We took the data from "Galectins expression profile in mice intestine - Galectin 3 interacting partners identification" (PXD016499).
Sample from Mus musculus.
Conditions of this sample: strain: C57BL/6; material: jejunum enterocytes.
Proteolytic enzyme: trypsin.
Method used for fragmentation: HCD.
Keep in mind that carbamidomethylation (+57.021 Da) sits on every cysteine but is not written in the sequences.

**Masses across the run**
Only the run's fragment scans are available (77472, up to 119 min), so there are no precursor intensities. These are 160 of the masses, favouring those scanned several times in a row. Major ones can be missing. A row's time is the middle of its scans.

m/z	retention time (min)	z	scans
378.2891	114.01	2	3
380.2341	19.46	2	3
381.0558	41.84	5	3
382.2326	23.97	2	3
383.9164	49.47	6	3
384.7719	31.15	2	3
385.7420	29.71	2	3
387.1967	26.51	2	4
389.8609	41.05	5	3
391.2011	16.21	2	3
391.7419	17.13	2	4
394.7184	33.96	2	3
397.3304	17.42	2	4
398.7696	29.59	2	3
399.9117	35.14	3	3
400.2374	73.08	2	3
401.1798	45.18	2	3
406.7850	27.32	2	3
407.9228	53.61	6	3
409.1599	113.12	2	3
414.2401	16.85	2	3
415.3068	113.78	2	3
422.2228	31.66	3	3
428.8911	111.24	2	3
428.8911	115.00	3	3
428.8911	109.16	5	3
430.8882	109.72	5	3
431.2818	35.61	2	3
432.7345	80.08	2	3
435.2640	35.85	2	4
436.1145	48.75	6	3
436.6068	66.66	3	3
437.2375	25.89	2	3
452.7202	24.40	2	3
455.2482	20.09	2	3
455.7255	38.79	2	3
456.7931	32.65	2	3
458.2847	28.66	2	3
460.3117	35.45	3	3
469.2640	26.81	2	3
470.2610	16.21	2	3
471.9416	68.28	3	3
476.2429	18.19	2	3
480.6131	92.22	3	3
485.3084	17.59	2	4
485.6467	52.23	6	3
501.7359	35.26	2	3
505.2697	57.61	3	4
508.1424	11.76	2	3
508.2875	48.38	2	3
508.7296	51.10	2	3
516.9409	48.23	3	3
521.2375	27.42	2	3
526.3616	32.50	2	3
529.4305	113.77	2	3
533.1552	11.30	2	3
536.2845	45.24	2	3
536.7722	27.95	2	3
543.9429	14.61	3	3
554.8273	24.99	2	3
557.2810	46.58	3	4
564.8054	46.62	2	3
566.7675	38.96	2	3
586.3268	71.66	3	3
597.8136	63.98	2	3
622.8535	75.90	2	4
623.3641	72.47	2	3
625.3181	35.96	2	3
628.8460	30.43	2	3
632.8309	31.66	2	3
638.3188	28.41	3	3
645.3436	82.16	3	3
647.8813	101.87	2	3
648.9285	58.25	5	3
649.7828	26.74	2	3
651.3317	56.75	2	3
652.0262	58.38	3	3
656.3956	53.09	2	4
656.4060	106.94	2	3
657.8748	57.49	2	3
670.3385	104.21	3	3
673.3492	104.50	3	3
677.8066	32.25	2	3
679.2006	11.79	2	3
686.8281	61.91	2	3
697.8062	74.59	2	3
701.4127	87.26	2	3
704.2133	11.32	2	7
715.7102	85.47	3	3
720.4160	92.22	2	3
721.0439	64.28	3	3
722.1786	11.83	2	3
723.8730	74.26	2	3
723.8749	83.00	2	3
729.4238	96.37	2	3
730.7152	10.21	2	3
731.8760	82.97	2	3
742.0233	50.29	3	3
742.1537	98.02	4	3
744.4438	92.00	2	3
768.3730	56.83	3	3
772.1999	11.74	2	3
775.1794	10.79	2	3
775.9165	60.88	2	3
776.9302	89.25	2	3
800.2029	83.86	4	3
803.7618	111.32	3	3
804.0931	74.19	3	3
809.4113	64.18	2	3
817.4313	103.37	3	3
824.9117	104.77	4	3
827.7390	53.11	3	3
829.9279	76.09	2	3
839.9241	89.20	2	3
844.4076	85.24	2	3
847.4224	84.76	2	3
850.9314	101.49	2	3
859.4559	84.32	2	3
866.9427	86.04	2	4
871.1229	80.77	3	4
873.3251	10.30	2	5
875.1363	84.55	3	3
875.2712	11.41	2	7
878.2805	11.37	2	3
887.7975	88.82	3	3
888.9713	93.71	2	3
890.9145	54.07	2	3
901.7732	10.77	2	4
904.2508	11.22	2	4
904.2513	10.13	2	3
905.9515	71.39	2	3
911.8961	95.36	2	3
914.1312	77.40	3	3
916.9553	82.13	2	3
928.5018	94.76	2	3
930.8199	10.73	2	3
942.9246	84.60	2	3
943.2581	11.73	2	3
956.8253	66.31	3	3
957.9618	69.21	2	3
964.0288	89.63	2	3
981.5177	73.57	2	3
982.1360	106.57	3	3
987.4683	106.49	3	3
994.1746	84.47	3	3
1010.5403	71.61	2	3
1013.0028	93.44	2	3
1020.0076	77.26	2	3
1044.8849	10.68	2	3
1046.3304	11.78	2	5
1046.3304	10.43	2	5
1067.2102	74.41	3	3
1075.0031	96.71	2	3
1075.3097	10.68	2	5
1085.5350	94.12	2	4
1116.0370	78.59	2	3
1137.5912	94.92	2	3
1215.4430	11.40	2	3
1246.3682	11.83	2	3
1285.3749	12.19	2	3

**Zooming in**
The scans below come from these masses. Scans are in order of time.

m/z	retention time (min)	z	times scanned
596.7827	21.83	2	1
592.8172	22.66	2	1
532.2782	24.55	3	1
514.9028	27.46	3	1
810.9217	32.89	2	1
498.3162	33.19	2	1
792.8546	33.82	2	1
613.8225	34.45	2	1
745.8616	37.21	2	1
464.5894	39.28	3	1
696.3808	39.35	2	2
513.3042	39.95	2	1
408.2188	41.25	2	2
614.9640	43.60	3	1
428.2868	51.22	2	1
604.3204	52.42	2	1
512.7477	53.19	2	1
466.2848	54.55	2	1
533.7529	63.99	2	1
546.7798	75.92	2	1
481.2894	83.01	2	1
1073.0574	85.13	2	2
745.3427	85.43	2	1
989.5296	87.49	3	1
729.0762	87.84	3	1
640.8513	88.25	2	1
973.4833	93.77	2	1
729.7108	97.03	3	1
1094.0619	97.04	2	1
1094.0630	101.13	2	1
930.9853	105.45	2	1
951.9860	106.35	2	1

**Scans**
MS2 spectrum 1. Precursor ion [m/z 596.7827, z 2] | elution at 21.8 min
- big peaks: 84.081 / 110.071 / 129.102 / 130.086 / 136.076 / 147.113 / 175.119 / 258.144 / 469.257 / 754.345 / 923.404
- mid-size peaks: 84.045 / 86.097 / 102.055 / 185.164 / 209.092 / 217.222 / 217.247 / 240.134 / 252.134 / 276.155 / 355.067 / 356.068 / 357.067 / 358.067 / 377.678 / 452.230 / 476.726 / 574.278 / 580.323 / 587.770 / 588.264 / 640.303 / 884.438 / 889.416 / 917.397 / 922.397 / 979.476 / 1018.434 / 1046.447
Ions assigned:
mz,ion
147.113,y1+ +K
276.155,y2+ +E
476.726,y7++
640.303,b5+
754.345,b6+ +N
377.678,b6++
917.397,b7+ +Y
1046.447,b8+ +E
129.102,y1-H2O+
130.086,y1-NH3+
258.144,y2-H2O+
889.416,a7+
587.770,prec-H2O++
588.264,prec-NH3++
84.045,imm(E-H2O)
84.081,imm(K-NH3)
102.055,imm(E)
136.076,imm(Y)
Candidate: (+26)-VDRNENYEK
Confidence: 75%
Alternative assignments: something unlisted (confidence 25%)

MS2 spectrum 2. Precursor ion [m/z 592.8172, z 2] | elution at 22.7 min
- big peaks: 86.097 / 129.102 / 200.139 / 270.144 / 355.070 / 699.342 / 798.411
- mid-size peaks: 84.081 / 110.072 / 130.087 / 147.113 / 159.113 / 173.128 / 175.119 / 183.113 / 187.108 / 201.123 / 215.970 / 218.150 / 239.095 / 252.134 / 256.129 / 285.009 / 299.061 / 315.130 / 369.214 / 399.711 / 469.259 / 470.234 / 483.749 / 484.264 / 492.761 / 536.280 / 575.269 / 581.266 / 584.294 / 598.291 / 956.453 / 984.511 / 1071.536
Ions assigned:
mz,ion
147.113,y1+ +K
218.150,y2+ +A
470.234,y4+ +HD
598.291,y5+ +Q
699.342,y6+ +T
798.411,y7+ +V
399.711,y7++
984.511,y9+ +SV
492.761,y9++
1071.536,y10+ +S
536.280,y10++
201.123,b2+ +LS
129.102,y1-H2O+
130.087,y1-NH3+
200.139,y2-H2O+
581.266,y5-NH3+
483.749,y9-H2O++
183.113,b2-H2O+
270.144,b3-H2O+
369.214,b4-H2O+
173.128,a2+
584.294,prec-NH3++
159.113,internal SV-CO
187.108,internal SV
84.081,imm(K-NH3)
86.097,imm(L/I)
110.072,imm(H)
Candidate: LSSVVTQHDAK
Confidence: 99%

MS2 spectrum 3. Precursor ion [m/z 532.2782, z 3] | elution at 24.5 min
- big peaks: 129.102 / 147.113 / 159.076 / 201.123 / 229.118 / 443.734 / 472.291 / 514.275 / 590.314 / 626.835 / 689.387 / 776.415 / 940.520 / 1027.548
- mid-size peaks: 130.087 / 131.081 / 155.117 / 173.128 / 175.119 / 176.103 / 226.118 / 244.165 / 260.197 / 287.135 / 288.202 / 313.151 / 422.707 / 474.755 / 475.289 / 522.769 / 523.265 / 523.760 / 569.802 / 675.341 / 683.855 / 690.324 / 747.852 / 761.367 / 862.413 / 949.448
Ions assigned:
mz,ion
472.291,y4+
940.520,y8+
1027.548,y9+ +S
514.275,y9++
626.835,y11++ +PQ
683.855,y12++ +N
229.118,b2+ +VE
675.341,y12-NH3++
201.123,a2+
313.151,internal PQS
Candidate: VENPQSPENKPLRS
Confidence: 90%
Probable second peptide in the scan: TGQSVDSGAIK, 2+, precursor 531.78. Ions: y1+ 147.113, b2+ 159.076, y2+ 260.197, b3+ 287.135, y5+ 475.289, y6+ 590.314, y8+ 776.415

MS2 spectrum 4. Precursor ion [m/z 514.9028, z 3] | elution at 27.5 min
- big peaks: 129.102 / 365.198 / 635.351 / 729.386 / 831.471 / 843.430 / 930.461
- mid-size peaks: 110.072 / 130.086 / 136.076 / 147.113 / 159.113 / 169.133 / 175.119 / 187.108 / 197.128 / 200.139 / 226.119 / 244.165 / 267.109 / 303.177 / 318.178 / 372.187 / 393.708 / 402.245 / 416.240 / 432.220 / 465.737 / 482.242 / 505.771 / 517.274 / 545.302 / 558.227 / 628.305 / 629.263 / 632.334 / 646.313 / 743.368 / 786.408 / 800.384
Ions assigned:
mz,ion
175.119,y1+ +R
402.245,y3+ +LN
517.274,y4+ +D
646.313,y5+ +E
743.368,y6+ +P
372.187,y6++
800.384,y7+ +G
267.109,b2+ +HE
558.227,b4+ +YQ
629.263,b5+ +A
628.305,y5-H2O+
110.072,imm(H)
136.076,imm(Y)
Candidate: HEYQANGPEDLNR
Confidence: 99%

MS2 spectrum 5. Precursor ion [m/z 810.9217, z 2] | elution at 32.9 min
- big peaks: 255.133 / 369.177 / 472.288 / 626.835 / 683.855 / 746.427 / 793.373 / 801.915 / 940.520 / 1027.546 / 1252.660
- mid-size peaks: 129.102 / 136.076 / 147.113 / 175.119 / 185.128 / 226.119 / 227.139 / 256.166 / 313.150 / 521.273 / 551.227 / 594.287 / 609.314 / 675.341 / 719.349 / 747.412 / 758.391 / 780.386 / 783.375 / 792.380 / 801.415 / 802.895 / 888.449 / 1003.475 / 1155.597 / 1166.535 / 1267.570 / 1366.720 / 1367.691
Compared with scan 3, the neutral mass is about 26.02 Da heavier. Shared peaks include scan 3's y4+, y8+, y9+, y11++ and y12++. Moved by the same mass: that scan's b2+ to 255.133.
Ions assigned:
mz,ion
472.288,y4+
940.520,y8+
1027.546,y9+ +S
1155.597,y10+ +Q
1252.660,y11+ +P
626.835,y11++
1366.720,y12+ +N
683.855,y12++
255.133,b2+ +(+26)-VE
369.177,b3+ +N
594.287,b5+ +PQ
758.391,b13++
675.341,y12-NH3++
227.139,a2+
801.915,prec-H2O++
226.119,internal PQ
313.150,internal PQS
Candidate: (+26)-VENPQSPENKPLRS
Confidence: 90%

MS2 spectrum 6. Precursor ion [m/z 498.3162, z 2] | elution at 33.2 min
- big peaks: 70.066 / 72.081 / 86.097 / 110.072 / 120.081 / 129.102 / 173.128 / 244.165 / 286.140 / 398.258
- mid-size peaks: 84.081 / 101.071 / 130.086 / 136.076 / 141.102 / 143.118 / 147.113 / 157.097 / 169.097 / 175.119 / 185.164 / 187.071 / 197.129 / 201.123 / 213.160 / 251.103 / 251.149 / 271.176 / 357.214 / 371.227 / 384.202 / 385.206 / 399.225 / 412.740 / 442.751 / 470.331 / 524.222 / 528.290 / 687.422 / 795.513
Ions assigned:
mz,ion
147.113,y1+ +K
244.165,y2+ +P
795.513,y8+
398.258,y8++
201.123,b2+ +SL
129.102,y1-H2O+
130.086,y1-NH3+
173.128,a2+
70.066,imm(P)
84.081,imm(K-NH3)
86.097,imm(L/I)
Candidate: SLPAALKAPK
Confidence: 90%

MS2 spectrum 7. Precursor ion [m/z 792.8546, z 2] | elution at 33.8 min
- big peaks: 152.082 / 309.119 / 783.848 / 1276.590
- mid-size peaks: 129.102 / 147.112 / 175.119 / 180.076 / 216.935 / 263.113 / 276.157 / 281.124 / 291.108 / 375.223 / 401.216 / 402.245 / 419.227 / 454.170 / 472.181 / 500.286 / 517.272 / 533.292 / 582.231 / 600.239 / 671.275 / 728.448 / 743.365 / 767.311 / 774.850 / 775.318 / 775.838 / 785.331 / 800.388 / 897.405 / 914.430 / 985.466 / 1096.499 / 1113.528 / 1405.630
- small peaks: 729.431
Against scan 4, the neutral mass is about 42.01 Da heavier. Shared peaks include that scan's y1+, y3+, y4+, y6+ and y7+. Shifted by that mass: that scan's b2+ to 309.119, b4+ to 600.239, b5+ to 671.275.
Ions assigned:
mz,ion
175.119,y1+ +R
402.245,y3+ +LN
517.272,y4+ +D
743.365,y6+ +PE
800.388,y7+ +G
914.430,y8+ +N
985.466,y9+ +A
1113.528,y10+ +Q
1276.590,y11+ +Y
1405.630,y12+ +E
180.076,b1+ +(ac)-H
309.119,b2+ +E
472.181,b3+ +Y
600.239,b4+ +Q
671.275,b5+ +A
897.405,y8-NH3+
1096.499,y10-NH3+
291.108,b2-H2O+
454.170,b3-H2O+
582.231,b4-H2O+
767.311,b6-H2O+
152.082,a1+
281.124,a2+
783.848,prec-H2O++
Candidate: (ac)-HEYQANGPEDLNR
Confidence: 90%

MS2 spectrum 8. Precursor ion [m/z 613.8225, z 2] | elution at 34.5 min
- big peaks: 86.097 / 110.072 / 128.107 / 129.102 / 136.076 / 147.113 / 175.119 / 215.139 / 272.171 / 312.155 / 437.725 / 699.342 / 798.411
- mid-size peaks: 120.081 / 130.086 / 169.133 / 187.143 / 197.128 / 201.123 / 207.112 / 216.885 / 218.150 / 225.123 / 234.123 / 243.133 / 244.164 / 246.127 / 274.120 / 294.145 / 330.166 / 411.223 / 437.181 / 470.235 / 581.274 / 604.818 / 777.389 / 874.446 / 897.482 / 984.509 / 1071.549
Relative to scan 2, the neutral mass is about 42.01 Da heavier. Recurring here: that scan's y1+, y2+, y4+, y6+, y7+, y9+ and y10+. Shifted by that mass: that scan's b2+ to 243.133.
Ions assigned:
mz,ion
147.113,y1+ +K
218.150,y2+ +A
470.235,y4+ +HD
699.342,y6+ +TQ
798.411,y7+ +V
897.482,y8+ +V
984.509,y9+ +S
1071.549,y10+ +S
243.133,b2+ +(ac)-LS
330.166,b3+ +S
129.102,y1-H2O+
130.086,y1-NH3+
201.123,y2-NH3+
581.274,y5-NH3+
225.123,b2-H2O+
312.155,b3-H2O+
411.223,b4-H2O+
128.107,a1+
215.139,a2+
604.818,prec-H2O++
86.097,imm(L/I)
110.072,imm(H)
Candidate: (ac)-LSSVVTQHDAK
Confidence: 90%

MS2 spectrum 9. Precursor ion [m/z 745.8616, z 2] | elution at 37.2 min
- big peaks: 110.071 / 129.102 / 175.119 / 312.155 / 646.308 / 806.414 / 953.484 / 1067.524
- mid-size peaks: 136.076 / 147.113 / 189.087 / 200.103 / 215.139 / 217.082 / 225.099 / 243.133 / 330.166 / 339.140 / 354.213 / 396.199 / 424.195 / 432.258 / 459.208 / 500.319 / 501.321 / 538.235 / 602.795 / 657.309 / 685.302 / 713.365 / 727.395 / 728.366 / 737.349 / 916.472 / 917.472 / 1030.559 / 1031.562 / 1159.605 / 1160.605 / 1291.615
Ions assigned:
mz,ion
175.119,y1+ +R
432.258,y4+ +GLS
806.414,y7+ +PNY
953.484,y8+ +F
1067.524,y9+ +N
602.795,y10++ +H
1291.615,y11+ +S
646.308,y11++
200.103,b2+ +AQ
424.195,b4+ +SH
538.235,b5+ +N
685.302,b6+ +F
396.199,a4+
657.309,a6+
737.349,prec-NH3++
225.099,internal SH
339.140,internal SHN
110.071,imm(H)
136.076,imm(Y)
Candidate: AQSHNFPNYGLSR
Confidence: 99%
Probable second peptide in the scan: DTIEIDTEAPQKK, 2+, precursor 744.38. Ions: y1+ 147.113, b2+ 217.082, b3+ 330.166, b4+ 459.208, y4+ 500.319, y8+ 916.472

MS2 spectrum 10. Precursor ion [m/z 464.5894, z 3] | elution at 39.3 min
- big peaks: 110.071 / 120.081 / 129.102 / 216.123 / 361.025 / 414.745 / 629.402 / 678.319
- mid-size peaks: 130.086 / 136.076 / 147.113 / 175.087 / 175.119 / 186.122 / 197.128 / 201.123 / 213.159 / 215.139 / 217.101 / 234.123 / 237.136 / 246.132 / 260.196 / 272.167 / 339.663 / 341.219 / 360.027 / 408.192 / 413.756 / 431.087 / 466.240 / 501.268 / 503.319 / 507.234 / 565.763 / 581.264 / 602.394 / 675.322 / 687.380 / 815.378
Ions assigned:
mz,ion
147.113,y1+ +K
260.196,y2+ +L
503.319,y4+ +DK
602.394,y5+ +V
186.122,b2+ +GK
129.102,y1-H2O+
130.086,y1-NH3+
120.081,imm(F)
Candidate: GKEVDNFVDKLK
Confidence: 90%
Probable second peptide in the scan: NFTDVHPDYGAR, 3+, precursor 464.55. Ions: y1+ 175.119, y4+ 466.240, y5+ 581.264, y6+ 678.319, y7+ 815.378

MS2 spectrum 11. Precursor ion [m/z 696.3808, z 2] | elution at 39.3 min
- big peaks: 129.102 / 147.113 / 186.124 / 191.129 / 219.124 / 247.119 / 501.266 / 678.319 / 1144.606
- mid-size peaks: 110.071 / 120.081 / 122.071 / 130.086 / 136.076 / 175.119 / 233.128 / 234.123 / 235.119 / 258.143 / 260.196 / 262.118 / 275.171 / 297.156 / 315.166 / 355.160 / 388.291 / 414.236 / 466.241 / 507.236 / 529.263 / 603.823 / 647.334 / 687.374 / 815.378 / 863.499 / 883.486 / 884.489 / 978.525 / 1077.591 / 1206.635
Same neutral mass as scan 10, in a different charge state and at about the same time. Shared peaks include scan 10's b2+, y1+ and y2+.
Ions assigned:
mz,ion
147.113,y1+ +K
260.196,y2+ +L
388.291,y3+ +K
863.499,y7+
978.525,y8+ +D
1077.591,y9+ +V
1206.635,y10+ +E
603.823,y10++
186.124,b2+ +GK
315.166,b3+ +E
414.236,b4+ +V
529.263,b5+ +D
129.102,y1-H2O+
130.086,y1-NH3+
297.156,b3-H2O+
501.266,a5+
687.374,prec-H2O++
120.081,imm(F)
Candidate: GKEVDNFVDKLK
Confidence: 99%

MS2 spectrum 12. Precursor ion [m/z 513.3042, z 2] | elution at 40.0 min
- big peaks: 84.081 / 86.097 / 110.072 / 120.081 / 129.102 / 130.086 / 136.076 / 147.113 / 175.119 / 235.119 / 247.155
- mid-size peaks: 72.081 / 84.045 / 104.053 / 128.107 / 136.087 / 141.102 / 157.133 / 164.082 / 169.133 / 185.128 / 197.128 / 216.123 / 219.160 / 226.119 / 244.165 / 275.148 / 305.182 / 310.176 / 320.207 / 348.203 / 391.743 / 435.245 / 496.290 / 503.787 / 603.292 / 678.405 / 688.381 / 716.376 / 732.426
Ions assigned:
mz,ion
175.119,y1+ +R
678.405,y6+
164.082,b1+ +(+26)-H
235.119,b2+ +A
348.203,b3+ +L
136.087,a1+
320.207,a3+
72.081,imm(V)
86.097,imm(L/I)
110.072,imm(H)
Candidate: (+26)-HALPLVGHR
Confidence: 80%
Alternative assignments: something unlisted (confidence 20%)

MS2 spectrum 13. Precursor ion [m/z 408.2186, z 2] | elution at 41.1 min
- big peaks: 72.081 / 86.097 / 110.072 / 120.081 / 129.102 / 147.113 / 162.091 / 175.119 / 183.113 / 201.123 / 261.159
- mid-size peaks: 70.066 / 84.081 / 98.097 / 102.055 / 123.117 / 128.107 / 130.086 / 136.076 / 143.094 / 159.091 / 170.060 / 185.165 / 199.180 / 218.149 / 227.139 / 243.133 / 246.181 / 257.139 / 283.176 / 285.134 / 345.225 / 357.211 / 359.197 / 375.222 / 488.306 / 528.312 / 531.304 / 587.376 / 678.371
Ions assigned: -
Candidate: unknown

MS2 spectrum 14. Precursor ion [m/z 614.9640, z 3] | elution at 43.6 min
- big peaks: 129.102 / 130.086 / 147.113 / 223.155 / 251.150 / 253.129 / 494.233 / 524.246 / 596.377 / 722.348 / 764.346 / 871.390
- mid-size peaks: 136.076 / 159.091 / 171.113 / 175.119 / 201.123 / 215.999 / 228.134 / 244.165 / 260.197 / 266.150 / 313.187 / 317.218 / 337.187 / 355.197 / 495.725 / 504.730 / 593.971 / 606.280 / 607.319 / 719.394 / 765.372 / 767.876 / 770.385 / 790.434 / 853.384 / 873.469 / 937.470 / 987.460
Ions assigned:
mz,ion
253.129,y2+ +PH
524.246,y5+ +PSS
722.348,y7+ +PT
494.233,b5+
871.390,b8+ +VYD
504.730,b9++ +H
853.384,b8-H2O+
495.725,b9-H2O++
136.076,imm(Y)
Candidate: EGGHIVYDHLPTPSSPH
Confidence: 90%

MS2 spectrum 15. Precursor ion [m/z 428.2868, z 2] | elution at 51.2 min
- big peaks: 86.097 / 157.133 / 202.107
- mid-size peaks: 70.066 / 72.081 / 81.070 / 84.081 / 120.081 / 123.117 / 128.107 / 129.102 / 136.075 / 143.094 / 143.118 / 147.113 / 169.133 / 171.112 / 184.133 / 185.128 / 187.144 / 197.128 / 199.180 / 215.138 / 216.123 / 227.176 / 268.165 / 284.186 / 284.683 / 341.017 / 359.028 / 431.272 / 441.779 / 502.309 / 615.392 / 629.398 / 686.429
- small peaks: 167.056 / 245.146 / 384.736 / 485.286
Ions assigned:
mz,ion
147.113,y1+ +K
629.398,y6+
227.176,b2+ +LL
129.102,y1-H2O+
199.180,a2+
84.081,imm(K-NH3)
86.097,imm(L/I)
Candidate: LLAQGLIK
Confidence: 85%
Alternative assignments: something unlisted (confidence 15%)
Probable second peptide in the scan: ALLTPVAIAAGRK, 3+, precursor 427.61. Ions: b2+ 185.128, y4+ 431.272, y5+ 502.309, y6+ 615.392, y7+ 686.429

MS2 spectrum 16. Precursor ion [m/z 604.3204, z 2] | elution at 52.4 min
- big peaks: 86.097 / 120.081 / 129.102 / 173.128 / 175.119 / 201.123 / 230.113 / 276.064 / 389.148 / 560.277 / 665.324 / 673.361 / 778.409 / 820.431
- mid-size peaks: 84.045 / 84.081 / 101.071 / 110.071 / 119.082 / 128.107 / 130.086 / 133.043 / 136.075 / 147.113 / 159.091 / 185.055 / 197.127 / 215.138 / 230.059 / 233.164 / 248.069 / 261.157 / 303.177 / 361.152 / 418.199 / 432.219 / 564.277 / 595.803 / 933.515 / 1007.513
Ions assigned:
mz,ion
147.113,y1+ +K
564.277,y5+
665.324,y6+ +T
778.409,y7+ +L
1007.513,y9+ +TQ
201.123,b2+ +SI
129.102,y1-H2O+
130.086,y1-NH3+
173.128,a2+
595.803,prec-NH3++
84.045,imm(Q-NH3)
84.081,imm(K-NH3)
86.097,imm(L/I)
101.071,imm(Q)
159.091,imm(W)
Candidate: SITQLTSGSWK
Confidence: 99%
Probable second peptide in the scan: CDLFIQEGAR, 2+, precursor 604.79. Ions: y1+ 175.119, b2+ 276.064, y3+ 303.177, b3+ 389.148, y4+ 432.219, y5+ 560.277, y6+ 673.361, y7+ 820.431, y8+ 933.515

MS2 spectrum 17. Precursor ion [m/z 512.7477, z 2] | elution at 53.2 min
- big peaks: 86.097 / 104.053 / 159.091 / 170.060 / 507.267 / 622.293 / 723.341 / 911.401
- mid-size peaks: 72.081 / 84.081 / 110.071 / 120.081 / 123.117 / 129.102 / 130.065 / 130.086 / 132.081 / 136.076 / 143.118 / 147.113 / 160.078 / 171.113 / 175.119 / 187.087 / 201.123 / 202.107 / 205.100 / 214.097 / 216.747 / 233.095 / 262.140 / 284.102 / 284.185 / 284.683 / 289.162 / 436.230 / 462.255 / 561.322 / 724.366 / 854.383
Ions assigned:
mz,ion
175.119,y1+ +R
289.162,y3+ +GG
436.230,y4+ +F
507.267,y5+ +A
622.293,y6+ +D
723.341,y7+ +T
854.383,y8+ +M
911.401,y9+ +G
171.113,b2+ +LG
143.118,a2+
205.100,internal MT-CO
233.095,internal MT
86.097,imm(L/I)
104.053,imm(M)
120.081,imm(F)
Candidate: LGMTDAFGGR
Confidence: 99%

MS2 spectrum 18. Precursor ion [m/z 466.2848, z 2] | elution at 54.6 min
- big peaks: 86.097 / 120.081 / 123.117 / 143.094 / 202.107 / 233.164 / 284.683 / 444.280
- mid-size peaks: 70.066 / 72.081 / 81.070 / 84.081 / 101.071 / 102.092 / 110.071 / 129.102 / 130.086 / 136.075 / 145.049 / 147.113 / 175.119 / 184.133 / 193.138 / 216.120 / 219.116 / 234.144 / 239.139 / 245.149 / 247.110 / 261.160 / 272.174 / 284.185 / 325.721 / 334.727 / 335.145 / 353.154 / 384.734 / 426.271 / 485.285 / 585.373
Ions assigned:
mz,ion
147.113,y1+ +K
234.144,y2+ +S
444.280,y4+ +PL
261.160,b2+ +FI
129.102,y1-H2O+
130.086,y1-NH3+
426.271,y4-H2O+
233.164,a2+
70.066,imm(P)
72.081,imm(V)
84.081,imm(K-NH3)
86.097,imm(L/I)
101.071,imm(Q)
120.081,imm(F)
Candidate: FIQVPLSK
Confidence: 99%

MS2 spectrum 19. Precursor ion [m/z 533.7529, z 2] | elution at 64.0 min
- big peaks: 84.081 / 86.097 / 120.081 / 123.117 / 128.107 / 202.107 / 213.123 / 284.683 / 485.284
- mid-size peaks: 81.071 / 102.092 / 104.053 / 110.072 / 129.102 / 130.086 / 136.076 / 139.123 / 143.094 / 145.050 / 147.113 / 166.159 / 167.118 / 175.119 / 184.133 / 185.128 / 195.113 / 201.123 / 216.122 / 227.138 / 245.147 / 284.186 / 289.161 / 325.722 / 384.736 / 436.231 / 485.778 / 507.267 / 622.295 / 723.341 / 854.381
Compared with scan 17, the neutral mass is about 42.01 Da heavier. Recurring here: scan 17's y1+, y3+, y4+, y5+, y6+, y7+ and y8+. Shifted by that mass: that scan's b2+ to 213.123.
Ions assigned:
mz,ion
175.119,y1+ +R
289.161,y3+ +GG
436.231,y4+ +F
507.267,y5+ +A
622.295,y6+ +D
723.341,y7+ +T
854.381,y8+ +M
213.123,b2+ +(ac)-LG
195.113,b2-H2O+
128.107,a1+
185.128,a2+
86.097,imm(L/I)
104.053,imm(M)
120.081,imm(F)
Candidate: (ac)-LGMTDAFGGR
Confidence: 80%
Alternative assignments: something unlisted (confidence 20%)

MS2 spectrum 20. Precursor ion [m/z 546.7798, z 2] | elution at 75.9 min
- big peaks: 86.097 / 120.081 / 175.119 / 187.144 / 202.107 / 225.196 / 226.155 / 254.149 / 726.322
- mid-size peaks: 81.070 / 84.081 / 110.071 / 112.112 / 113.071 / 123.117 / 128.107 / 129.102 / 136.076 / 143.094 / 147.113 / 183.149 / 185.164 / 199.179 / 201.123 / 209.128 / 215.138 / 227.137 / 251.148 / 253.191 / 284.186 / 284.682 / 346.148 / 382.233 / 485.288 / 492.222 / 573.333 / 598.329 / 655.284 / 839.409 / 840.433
Ions assigned:
mz,ion
175.119,y1+ +R
492.222,y4+ +MGE
655.284,y5+ +Y
726.322,y6+ +A
839.409,y7+ +L
254.149,b2+ +(+26)-NL
113.071,a1+
226.155,a2+
86.097,imm(L/I)
136.076,imm(Y)
Candidate: (+26)-NLLAYMGER
Confidence: 80%
Alternative assignments: something unlisted (confidence 20%)

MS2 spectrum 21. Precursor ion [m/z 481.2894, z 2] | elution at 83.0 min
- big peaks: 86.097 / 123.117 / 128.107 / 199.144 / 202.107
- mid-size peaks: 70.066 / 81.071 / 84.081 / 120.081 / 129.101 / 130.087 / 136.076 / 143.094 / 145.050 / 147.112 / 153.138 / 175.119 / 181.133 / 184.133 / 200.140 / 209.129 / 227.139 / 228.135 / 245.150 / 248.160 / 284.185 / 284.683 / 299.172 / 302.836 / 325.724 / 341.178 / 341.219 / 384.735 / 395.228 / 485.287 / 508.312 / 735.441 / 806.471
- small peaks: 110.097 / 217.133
Ions assigned:
mz,ion
147.112,y1+ +K
248.160,y2+ +T
395.228,y3+ +F
508.312,y4+ +L
735.441,y6+ +NI
806.471,y7+ +A
227.139,b2+ +(ac)-LA
341.178,b3+ +N
129.101,y1-H2O+
130.087,y1-NH3+
209.129,b2-H2O+
128.107,a1+
199.144,a2+
200.140,internal NI-CO
228.135,internal NI
299.172,internal ANI
341.219,internal NIL
84.081,imm(K-NH3)
86.097,imm(L/I)
120.081,imm(F)
Candidate: (ac)-LANILFTK
Confidence: 90%

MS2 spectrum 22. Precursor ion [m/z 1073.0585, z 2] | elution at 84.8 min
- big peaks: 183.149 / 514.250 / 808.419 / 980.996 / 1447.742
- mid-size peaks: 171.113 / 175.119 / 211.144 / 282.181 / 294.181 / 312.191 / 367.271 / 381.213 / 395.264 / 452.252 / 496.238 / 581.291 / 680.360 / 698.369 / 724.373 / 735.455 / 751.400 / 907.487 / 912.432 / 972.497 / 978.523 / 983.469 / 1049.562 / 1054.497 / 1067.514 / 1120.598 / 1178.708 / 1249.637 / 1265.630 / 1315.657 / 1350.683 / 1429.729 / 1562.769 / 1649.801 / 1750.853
Ions assigned:
mz,ion
294.181,y2+ +FK
381.213,y3+ +S
452.252,y4+ +A
581.291,y5+ +E
680.360,y6+ +V
751.400,y7+ +A
808.419,y8+ +G
907.487,y9+ +V
978.523,y10+ +A
1049.562,y11+ +A
1120.598,y12+ +A
1249.637,y13+ +E
1350.683,y14+ +T
1447.742,y15+ +P
724.373,y15++
1562.769,y16+ +D
1649.801,y17+ +S
1750.853,y18+ +T
980.996,y20++ +PI
282.181,b3+ +LAP
395.264,b4+ +I
698.369,b7+ +TSD
1429.729,y15-H2O+
367.271,a4+
171.113,internal AV
183.149,internal PI-CO
211.144,internal PI
312.191,internal PIT
514.250,internal PITSD
Candidate: LAPITSDPTEAAAVGAVEASFK
Confidence: 99%

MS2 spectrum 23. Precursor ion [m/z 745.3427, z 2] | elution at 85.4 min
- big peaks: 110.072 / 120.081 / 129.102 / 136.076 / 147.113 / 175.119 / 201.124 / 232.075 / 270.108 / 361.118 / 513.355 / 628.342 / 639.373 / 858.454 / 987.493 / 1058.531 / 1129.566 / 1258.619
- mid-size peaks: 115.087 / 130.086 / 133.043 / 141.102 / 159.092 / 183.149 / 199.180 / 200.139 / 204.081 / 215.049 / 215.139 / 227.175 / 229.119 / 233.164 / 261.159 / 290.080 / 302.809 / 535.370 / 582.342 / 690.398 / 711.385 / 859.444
Ions assigned:
mz,ion
175.119,y1+ +R
582.342,y4+ +LFF
711.385,y5+ +E
858.454,y6+ +F
987.493,y7+ +E
1058.531,y8+ +A
1129.566,y9+ +A
1258.619,y10+ +E
232.075,b2+ +AC
361.118,b3+ +E
204.081,a2+
233.164,internal LF-CO
261.159,internal LF
290.080,internal CE
120.081,imm(F)
133.043,imm(C(cam))
Candidate: ACEAAEFELFFR
Confidence: 99%

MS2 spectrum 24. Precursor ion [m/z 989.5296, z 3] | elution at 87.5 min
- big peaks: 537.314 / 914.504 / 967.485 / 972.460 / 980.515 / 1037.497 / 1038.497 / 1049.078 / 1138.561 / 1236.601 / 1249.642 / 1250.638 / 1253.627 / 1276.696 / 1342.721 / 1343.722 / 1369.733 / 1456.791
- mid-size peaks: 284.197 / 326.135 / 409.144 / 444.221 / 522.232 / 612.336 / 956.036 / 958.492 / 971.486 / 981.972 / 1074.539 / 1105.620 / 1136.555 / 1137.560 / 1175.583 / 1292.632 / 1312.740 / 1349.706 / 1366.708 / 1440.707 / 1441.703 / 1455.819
Ions assigned:
mz,ion
956.036,y17++
1049.078,y19++ +SV
1105.620,y20++ +I
1276.696,y24++
1369.733,y26++ +DA
326.135,b3-H2O+
1038.497,b11-H2O+
Candidate: EVDAGGDLISVSHLNDSDKLQLLSLVTK
Confidence: 60%
Alternative assignments: something unlisted (confidence 40%)

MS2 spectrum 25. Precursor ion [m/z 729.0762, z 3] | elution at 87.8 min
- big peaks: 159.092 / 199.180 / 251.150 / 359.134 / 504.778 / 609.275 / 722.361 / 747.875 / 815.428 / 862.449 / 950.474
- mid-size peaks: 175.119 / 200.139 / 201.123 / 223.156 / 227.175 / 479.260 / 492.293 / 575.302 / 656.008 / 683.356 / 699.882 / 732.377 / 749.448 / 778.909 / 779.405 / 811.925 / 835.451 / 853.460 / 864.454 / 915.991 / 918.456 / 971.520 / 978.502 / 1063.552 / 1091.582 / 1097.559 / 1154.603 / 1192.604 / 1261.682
Ions assigned:
mz,ion
175.119,y1+ +R
492.293,y4+ +GIF
864.454,y8+
978.502,y9+ +N
1091.582,y10+ +L
1261.682,y12+ +GL
699.882,y13++ +H
915.991,y17++
227.175,b2+ +LL
971.520,y18-NH3++
199.180,a2+
Candidate: LLQTIAFHGLLNDGTVGIFR
Confidence: 90%
Probable second peptide in the scan: DGWLHLLDIETKEELDSYRLDNIK, 4+, precursor 729.62. Ions: b3+ 359.134, b5+ 609.275, b6+ 722.361, b7+ 835.451, b8+ 950.474, b9+ 1063.552, b10+ 1192.604

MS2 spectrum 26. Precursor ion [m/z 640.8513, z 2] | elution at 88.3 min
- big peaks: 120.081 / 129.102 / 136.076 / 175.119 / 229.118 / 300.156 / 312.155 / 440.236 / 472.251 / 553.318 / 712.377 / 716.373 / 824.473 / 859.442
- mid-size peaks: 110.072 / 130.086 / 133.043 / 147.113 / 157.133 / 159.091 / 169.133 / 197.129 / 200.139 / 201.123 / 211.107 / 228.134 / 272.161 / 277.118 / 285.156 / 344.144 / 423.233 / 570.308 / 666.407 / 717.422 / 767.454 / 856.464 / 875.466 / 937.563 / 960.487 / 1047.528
Ions assigned:
mz,ion
147.113,y1+ +K
856.464,y7+
197.129,b2+ +(+26)-VA
312.155,b3+ +D
129.102,y1-H2O+
130.086,y1-NH3+
169.133,a2+
272.161,internal LAS
300.156,internal ADI
120.081,imm(F)
136.076,imm(Y)
Candidate: (+26)-VADIFLASQYK
Confidence: 35%
Alternative assignments: DLPEHAVLKMK (confidence 5%); something unlisted (confidence 60%)
Another sequence also explains some of the peaks.

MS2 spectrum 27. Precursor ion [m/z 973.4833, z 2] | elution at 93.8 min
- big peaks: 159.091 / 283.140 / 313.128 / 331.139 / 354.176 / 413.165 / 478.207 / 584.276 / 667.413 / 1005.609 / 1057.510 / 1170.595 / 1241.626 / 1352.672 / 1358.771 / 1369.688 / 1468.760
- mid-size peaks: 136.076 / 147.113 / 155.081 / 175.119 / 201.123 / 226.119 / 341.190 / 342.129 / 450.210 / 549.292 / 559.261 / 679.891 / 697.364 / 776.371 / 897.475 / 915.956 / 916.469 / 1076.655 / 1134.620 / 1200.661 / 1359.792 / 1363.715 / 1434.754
Ions assigned:
mz,ion
147.113,y1+ +K
341.190,y3+ +HG
584.276,y5+ +NE
697.364,y6+ +L
897.475,y8+ +SI
1057.510,y9+ +C
1170.595,y10+ +L
1241.626,y11+ +A
1369.688,y12+ +Q
1468.760,y13+ +V
331.139,b3+ +GSW
478.207,b4+ +F
776.371,b7+ +VQA
1352.672,y12-NH3+
313.128,b3-H2O+
559.261,b5-H2O+
450.210,a4+
201.123,internal SI
159.091,imm(W)
Candidate: GSWFVQALCSILNEHGK
Confidence: 99%
Probable second peptide in the scan: GPPPSGIATLVSGIAGGGAPGQAPGALPGPGLVK, 3+, precursor 973.54. Ions: b2+ 155.081, y7+ 667.413, y11+ 1005.609, b13+ 1134.620, y15+ 1358.771

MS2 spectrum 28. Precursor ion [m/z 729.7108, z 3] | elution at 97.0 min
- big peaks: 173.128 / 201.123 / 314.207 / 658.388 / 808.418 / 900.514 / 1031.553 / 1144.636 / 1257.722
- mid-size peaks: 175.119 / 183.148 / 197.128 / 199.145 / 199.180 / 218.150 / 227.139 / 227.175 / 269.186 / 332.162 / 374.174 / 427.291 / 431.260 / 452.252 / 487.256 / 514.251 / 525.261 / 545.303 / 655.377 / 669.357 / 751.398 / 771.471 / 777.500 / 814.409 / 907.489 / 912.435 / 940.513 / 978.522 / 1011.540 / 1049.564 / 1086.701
Ions assigned:
mz,ion
452.252,y4+
751.398,y7+ +AVE
808.418,y8+ +G
907.489,y9+ +V
978.522,y10+ +A
1049.564,y11+ +A
227.139,b2+ +(ac)-LA
1031.553,y11-H2O+
199.145,a2+
514.251,internal PITSD
Candidate: (ac)-LAPITSDPTEAAAVGAVEASFK
Confidence: 40%
Alternative assignments: something unlisted (confidence 60%)

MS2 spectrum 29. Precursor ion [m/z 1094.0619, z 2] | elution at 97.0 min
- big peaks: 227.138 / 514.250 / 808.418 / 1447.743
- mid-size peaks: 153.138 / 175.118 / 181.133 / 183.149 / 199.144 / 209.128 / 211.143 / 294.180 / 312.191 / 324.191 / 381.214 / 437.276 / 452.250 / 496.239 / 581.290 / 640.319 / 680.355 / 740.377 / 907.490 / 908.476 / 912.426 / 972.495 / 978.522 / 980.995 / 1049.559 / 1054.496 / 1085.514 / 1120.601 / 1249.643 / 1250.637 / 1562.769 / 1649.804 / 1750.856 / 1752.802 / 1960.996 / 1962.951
Relative to scan 22, the neutral mass is about 42.01 Da heavier. Shared peaks include that scan's y11+, y12+, y13+, y15+, y16+, y17+, y18+ and y20++. Moved by the same mass: scan 22's b3+ to 324.191, b4+ to 437.276, b7+ to 740.377.
Ions assigned:
mz,ion
294.180,y2+ +FK
381.214,y3+ +S
452.250,y4+ +A
581.290,y5+ +E
680.355,y6+ +V
808.418,y8+ +GA
907.490,y9+ +V
978.522,y10+ +A
1049.559,y11+ +A
1120.601,y12+ +A
1249.643,y13+ +E
1447.743,y15+ +PT
1562.769,y16+ +D
1649.804,y17+ +S
1750.856,y18+ +T
1960.996,y20+ +PI
980.995,y20++
227.138,b2+ +(ac)-LA
324.191,b3+ +P
437.276,b4+ +I
740.377,b7+ +TSD
972.495,y20-NH3++
209.128,b2-H2O+
199.144,a2+
183.149,internal PI-CO
211.143,internal PI
312.191,internal PIT
514.250,internal PITSD
1250.637,y13+ M+1
Candidate: (ac)-LAPITSDPTEAAAVGAVEASFK
Confidence: 85%
Alternative assignments: something unlisted (confidence 15%)

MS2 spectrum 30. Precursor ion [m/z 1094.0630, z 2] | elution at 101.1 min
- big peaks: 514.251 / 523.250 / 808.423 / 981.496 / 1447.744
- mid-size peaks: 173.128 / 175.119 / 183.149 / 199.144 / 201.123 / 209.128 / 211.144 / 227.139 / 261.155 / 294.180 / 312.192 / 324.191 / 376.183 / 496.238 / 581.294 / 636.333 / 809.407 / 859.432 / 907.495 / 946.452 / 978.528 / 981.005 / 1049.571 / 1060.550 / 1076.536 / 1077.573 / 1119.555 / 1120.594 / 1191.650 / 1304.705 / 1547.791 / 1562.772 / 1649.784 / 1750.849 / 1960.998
Same precursor as scan 29, but 4 min later. The peaks in common include that scan's y11+, y12+, y15+, y16+, y17+, y18+, y20+ and y20++.
Ions assigned:
mz,ion
294.180,y2+ +FK
581.294,y5+ +EAS
808.423,y8+ +GAV
907.495,y9+ +V
978.528,y10+ +A
1049.571,y11+ +A
1120.594,y12+ +A
1447.744,y15+ +PTE
1562.772,y16+ +D
1649.784,y17+ +S
1750.849,y18+ +T
1960.998,y20+ +PI
981.005,y20++
227.139,b2+ +(ac)-LA
324.191,b3+ +P
209.128,b2-H2O+
199.144,a2+
183.149,internal PI-CO
211.144,internal PI
312.192,internal PIT
514.251,internal PITSD
Candidate: (ac)-LAPITSDPTEAAAVGAVEASFK
Confidence: 85%
Alternative assignments: something unlisted (confidence 15%)

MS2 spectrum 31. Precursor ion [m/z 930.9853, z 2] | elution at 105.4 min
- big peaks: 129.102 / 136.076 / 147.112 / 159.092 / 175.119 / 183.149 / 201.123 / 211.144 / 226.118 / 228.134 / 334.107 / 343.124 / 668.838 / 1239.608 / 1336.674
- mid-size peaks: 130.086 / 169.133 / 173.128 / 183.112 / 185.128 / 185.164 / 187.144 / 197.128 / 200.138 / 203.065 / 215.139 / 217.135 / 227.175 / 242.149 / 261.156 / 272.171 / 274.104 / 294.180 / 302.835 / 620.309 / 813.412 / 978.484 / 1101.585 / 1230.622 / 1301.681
Ions assigned:
mz,ion
147.112,y1+ +K
261.156,y2+ +N
1301.681,y12+
334.107,b3+ +MSD
129.102,y1-H2O+
130.086,y1-NH3+
Candidate: MSDILAEGITIVEDINK
Confidence: 45%
Alternative assignments: something unlisted (confidence 55%)

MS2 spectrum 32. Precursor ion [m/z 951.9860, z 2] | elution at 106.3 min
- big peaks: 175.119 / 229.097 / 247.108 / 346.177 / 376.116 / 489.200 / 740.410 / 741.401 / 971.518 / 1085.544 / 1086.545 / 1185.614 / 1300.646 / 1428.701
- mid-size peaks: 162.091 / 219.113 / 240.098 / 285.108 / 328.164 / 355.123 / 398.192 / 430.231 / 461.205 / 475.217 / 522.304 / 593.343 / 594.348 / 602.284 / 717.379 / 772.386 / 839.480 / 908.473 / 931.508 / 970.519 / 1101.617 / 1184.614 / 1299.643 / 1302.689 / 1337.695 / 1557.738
Ions assigned:
mz,ion
717.379,y6+
931.508,y8+ +TI
1101.617,y10+ +GI
376.116,b3+ +(ac)-MSD
489.200,b4+ +I
602.284,b5+ +L
461.205,a4+
Candidate: (ac)-MSDILAEGITIVEDINK
Confidence: 40%
Alternative assignments: something unlisted (confidence 60%)

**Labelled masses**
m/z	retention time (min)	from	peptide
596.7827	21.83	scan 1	(+26)-VDRNENYEK (uncertain)
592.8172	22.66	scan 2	LSSVVTQHDAK
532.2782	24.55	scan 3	VENPQSPENKPLRS
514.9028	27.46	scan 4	HEYQANGPEDLNR
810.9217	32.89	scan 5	(+26)-VENPQSPENKPLRS
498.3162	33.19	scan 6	SLPAALKAPK
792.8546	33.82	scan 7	(ac)-HEYQANGPEDLNR
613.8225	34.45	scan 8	(ac)-LSSVVTQHDAK
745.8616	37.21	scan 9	AQSHNFPNYGLSR
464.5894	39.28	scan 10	GKEVDNFVDKLK
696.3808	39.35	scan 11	GKEVDNFVDKLK
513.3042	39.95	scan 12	(+26)-HALPLVGHR (uncertain)
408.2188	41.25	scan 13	not assigned
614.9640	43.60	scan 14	EGGHIVYDHLPTPSSPH
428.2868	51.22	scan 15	LLAQGLIK
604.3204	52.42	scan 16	SITQLTSGSWK
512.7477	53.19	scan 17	LGMTDAFGGR
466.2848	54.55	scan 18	FIQVPLSK
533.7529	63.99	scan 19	(ac)-LGMTDAFGGR (uncertain)
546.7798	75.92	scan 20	(+26)-NLLAYMGER (uncertain)
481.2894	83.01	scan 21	(ac)-LANILFTK
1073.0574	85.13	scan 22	LAPITSDPTEAAAVGAVEASFK
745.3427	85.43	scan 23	ACEAAEFELFFR
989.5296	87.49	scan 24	EVDAGGDLISVSHLNDSDKLQLLSLVTK (uncertain)
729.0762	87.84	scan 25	LLQTIAFHGLLNDGTVGIFR
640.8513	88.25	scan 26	(+26)-VADIFLASQYK (only a guess)
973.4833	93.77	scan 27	GSWFVQALCSILNEHGK
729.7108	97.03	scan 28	(ac)-LAPITSDPTEAAAVGAVEASFK (only a guess)
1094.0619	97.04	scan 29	(ac)-LAPITSDPTEAAAVGAVEASFK
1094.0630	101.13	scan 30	(ac)-LAPITSDPTEAAAVGAVEASFK
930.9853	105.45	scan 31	MSDILAEGITIVEDINK (only a guess)
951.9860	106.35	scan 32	(ac)-MSDILAEGITIVEDINK (only a guess)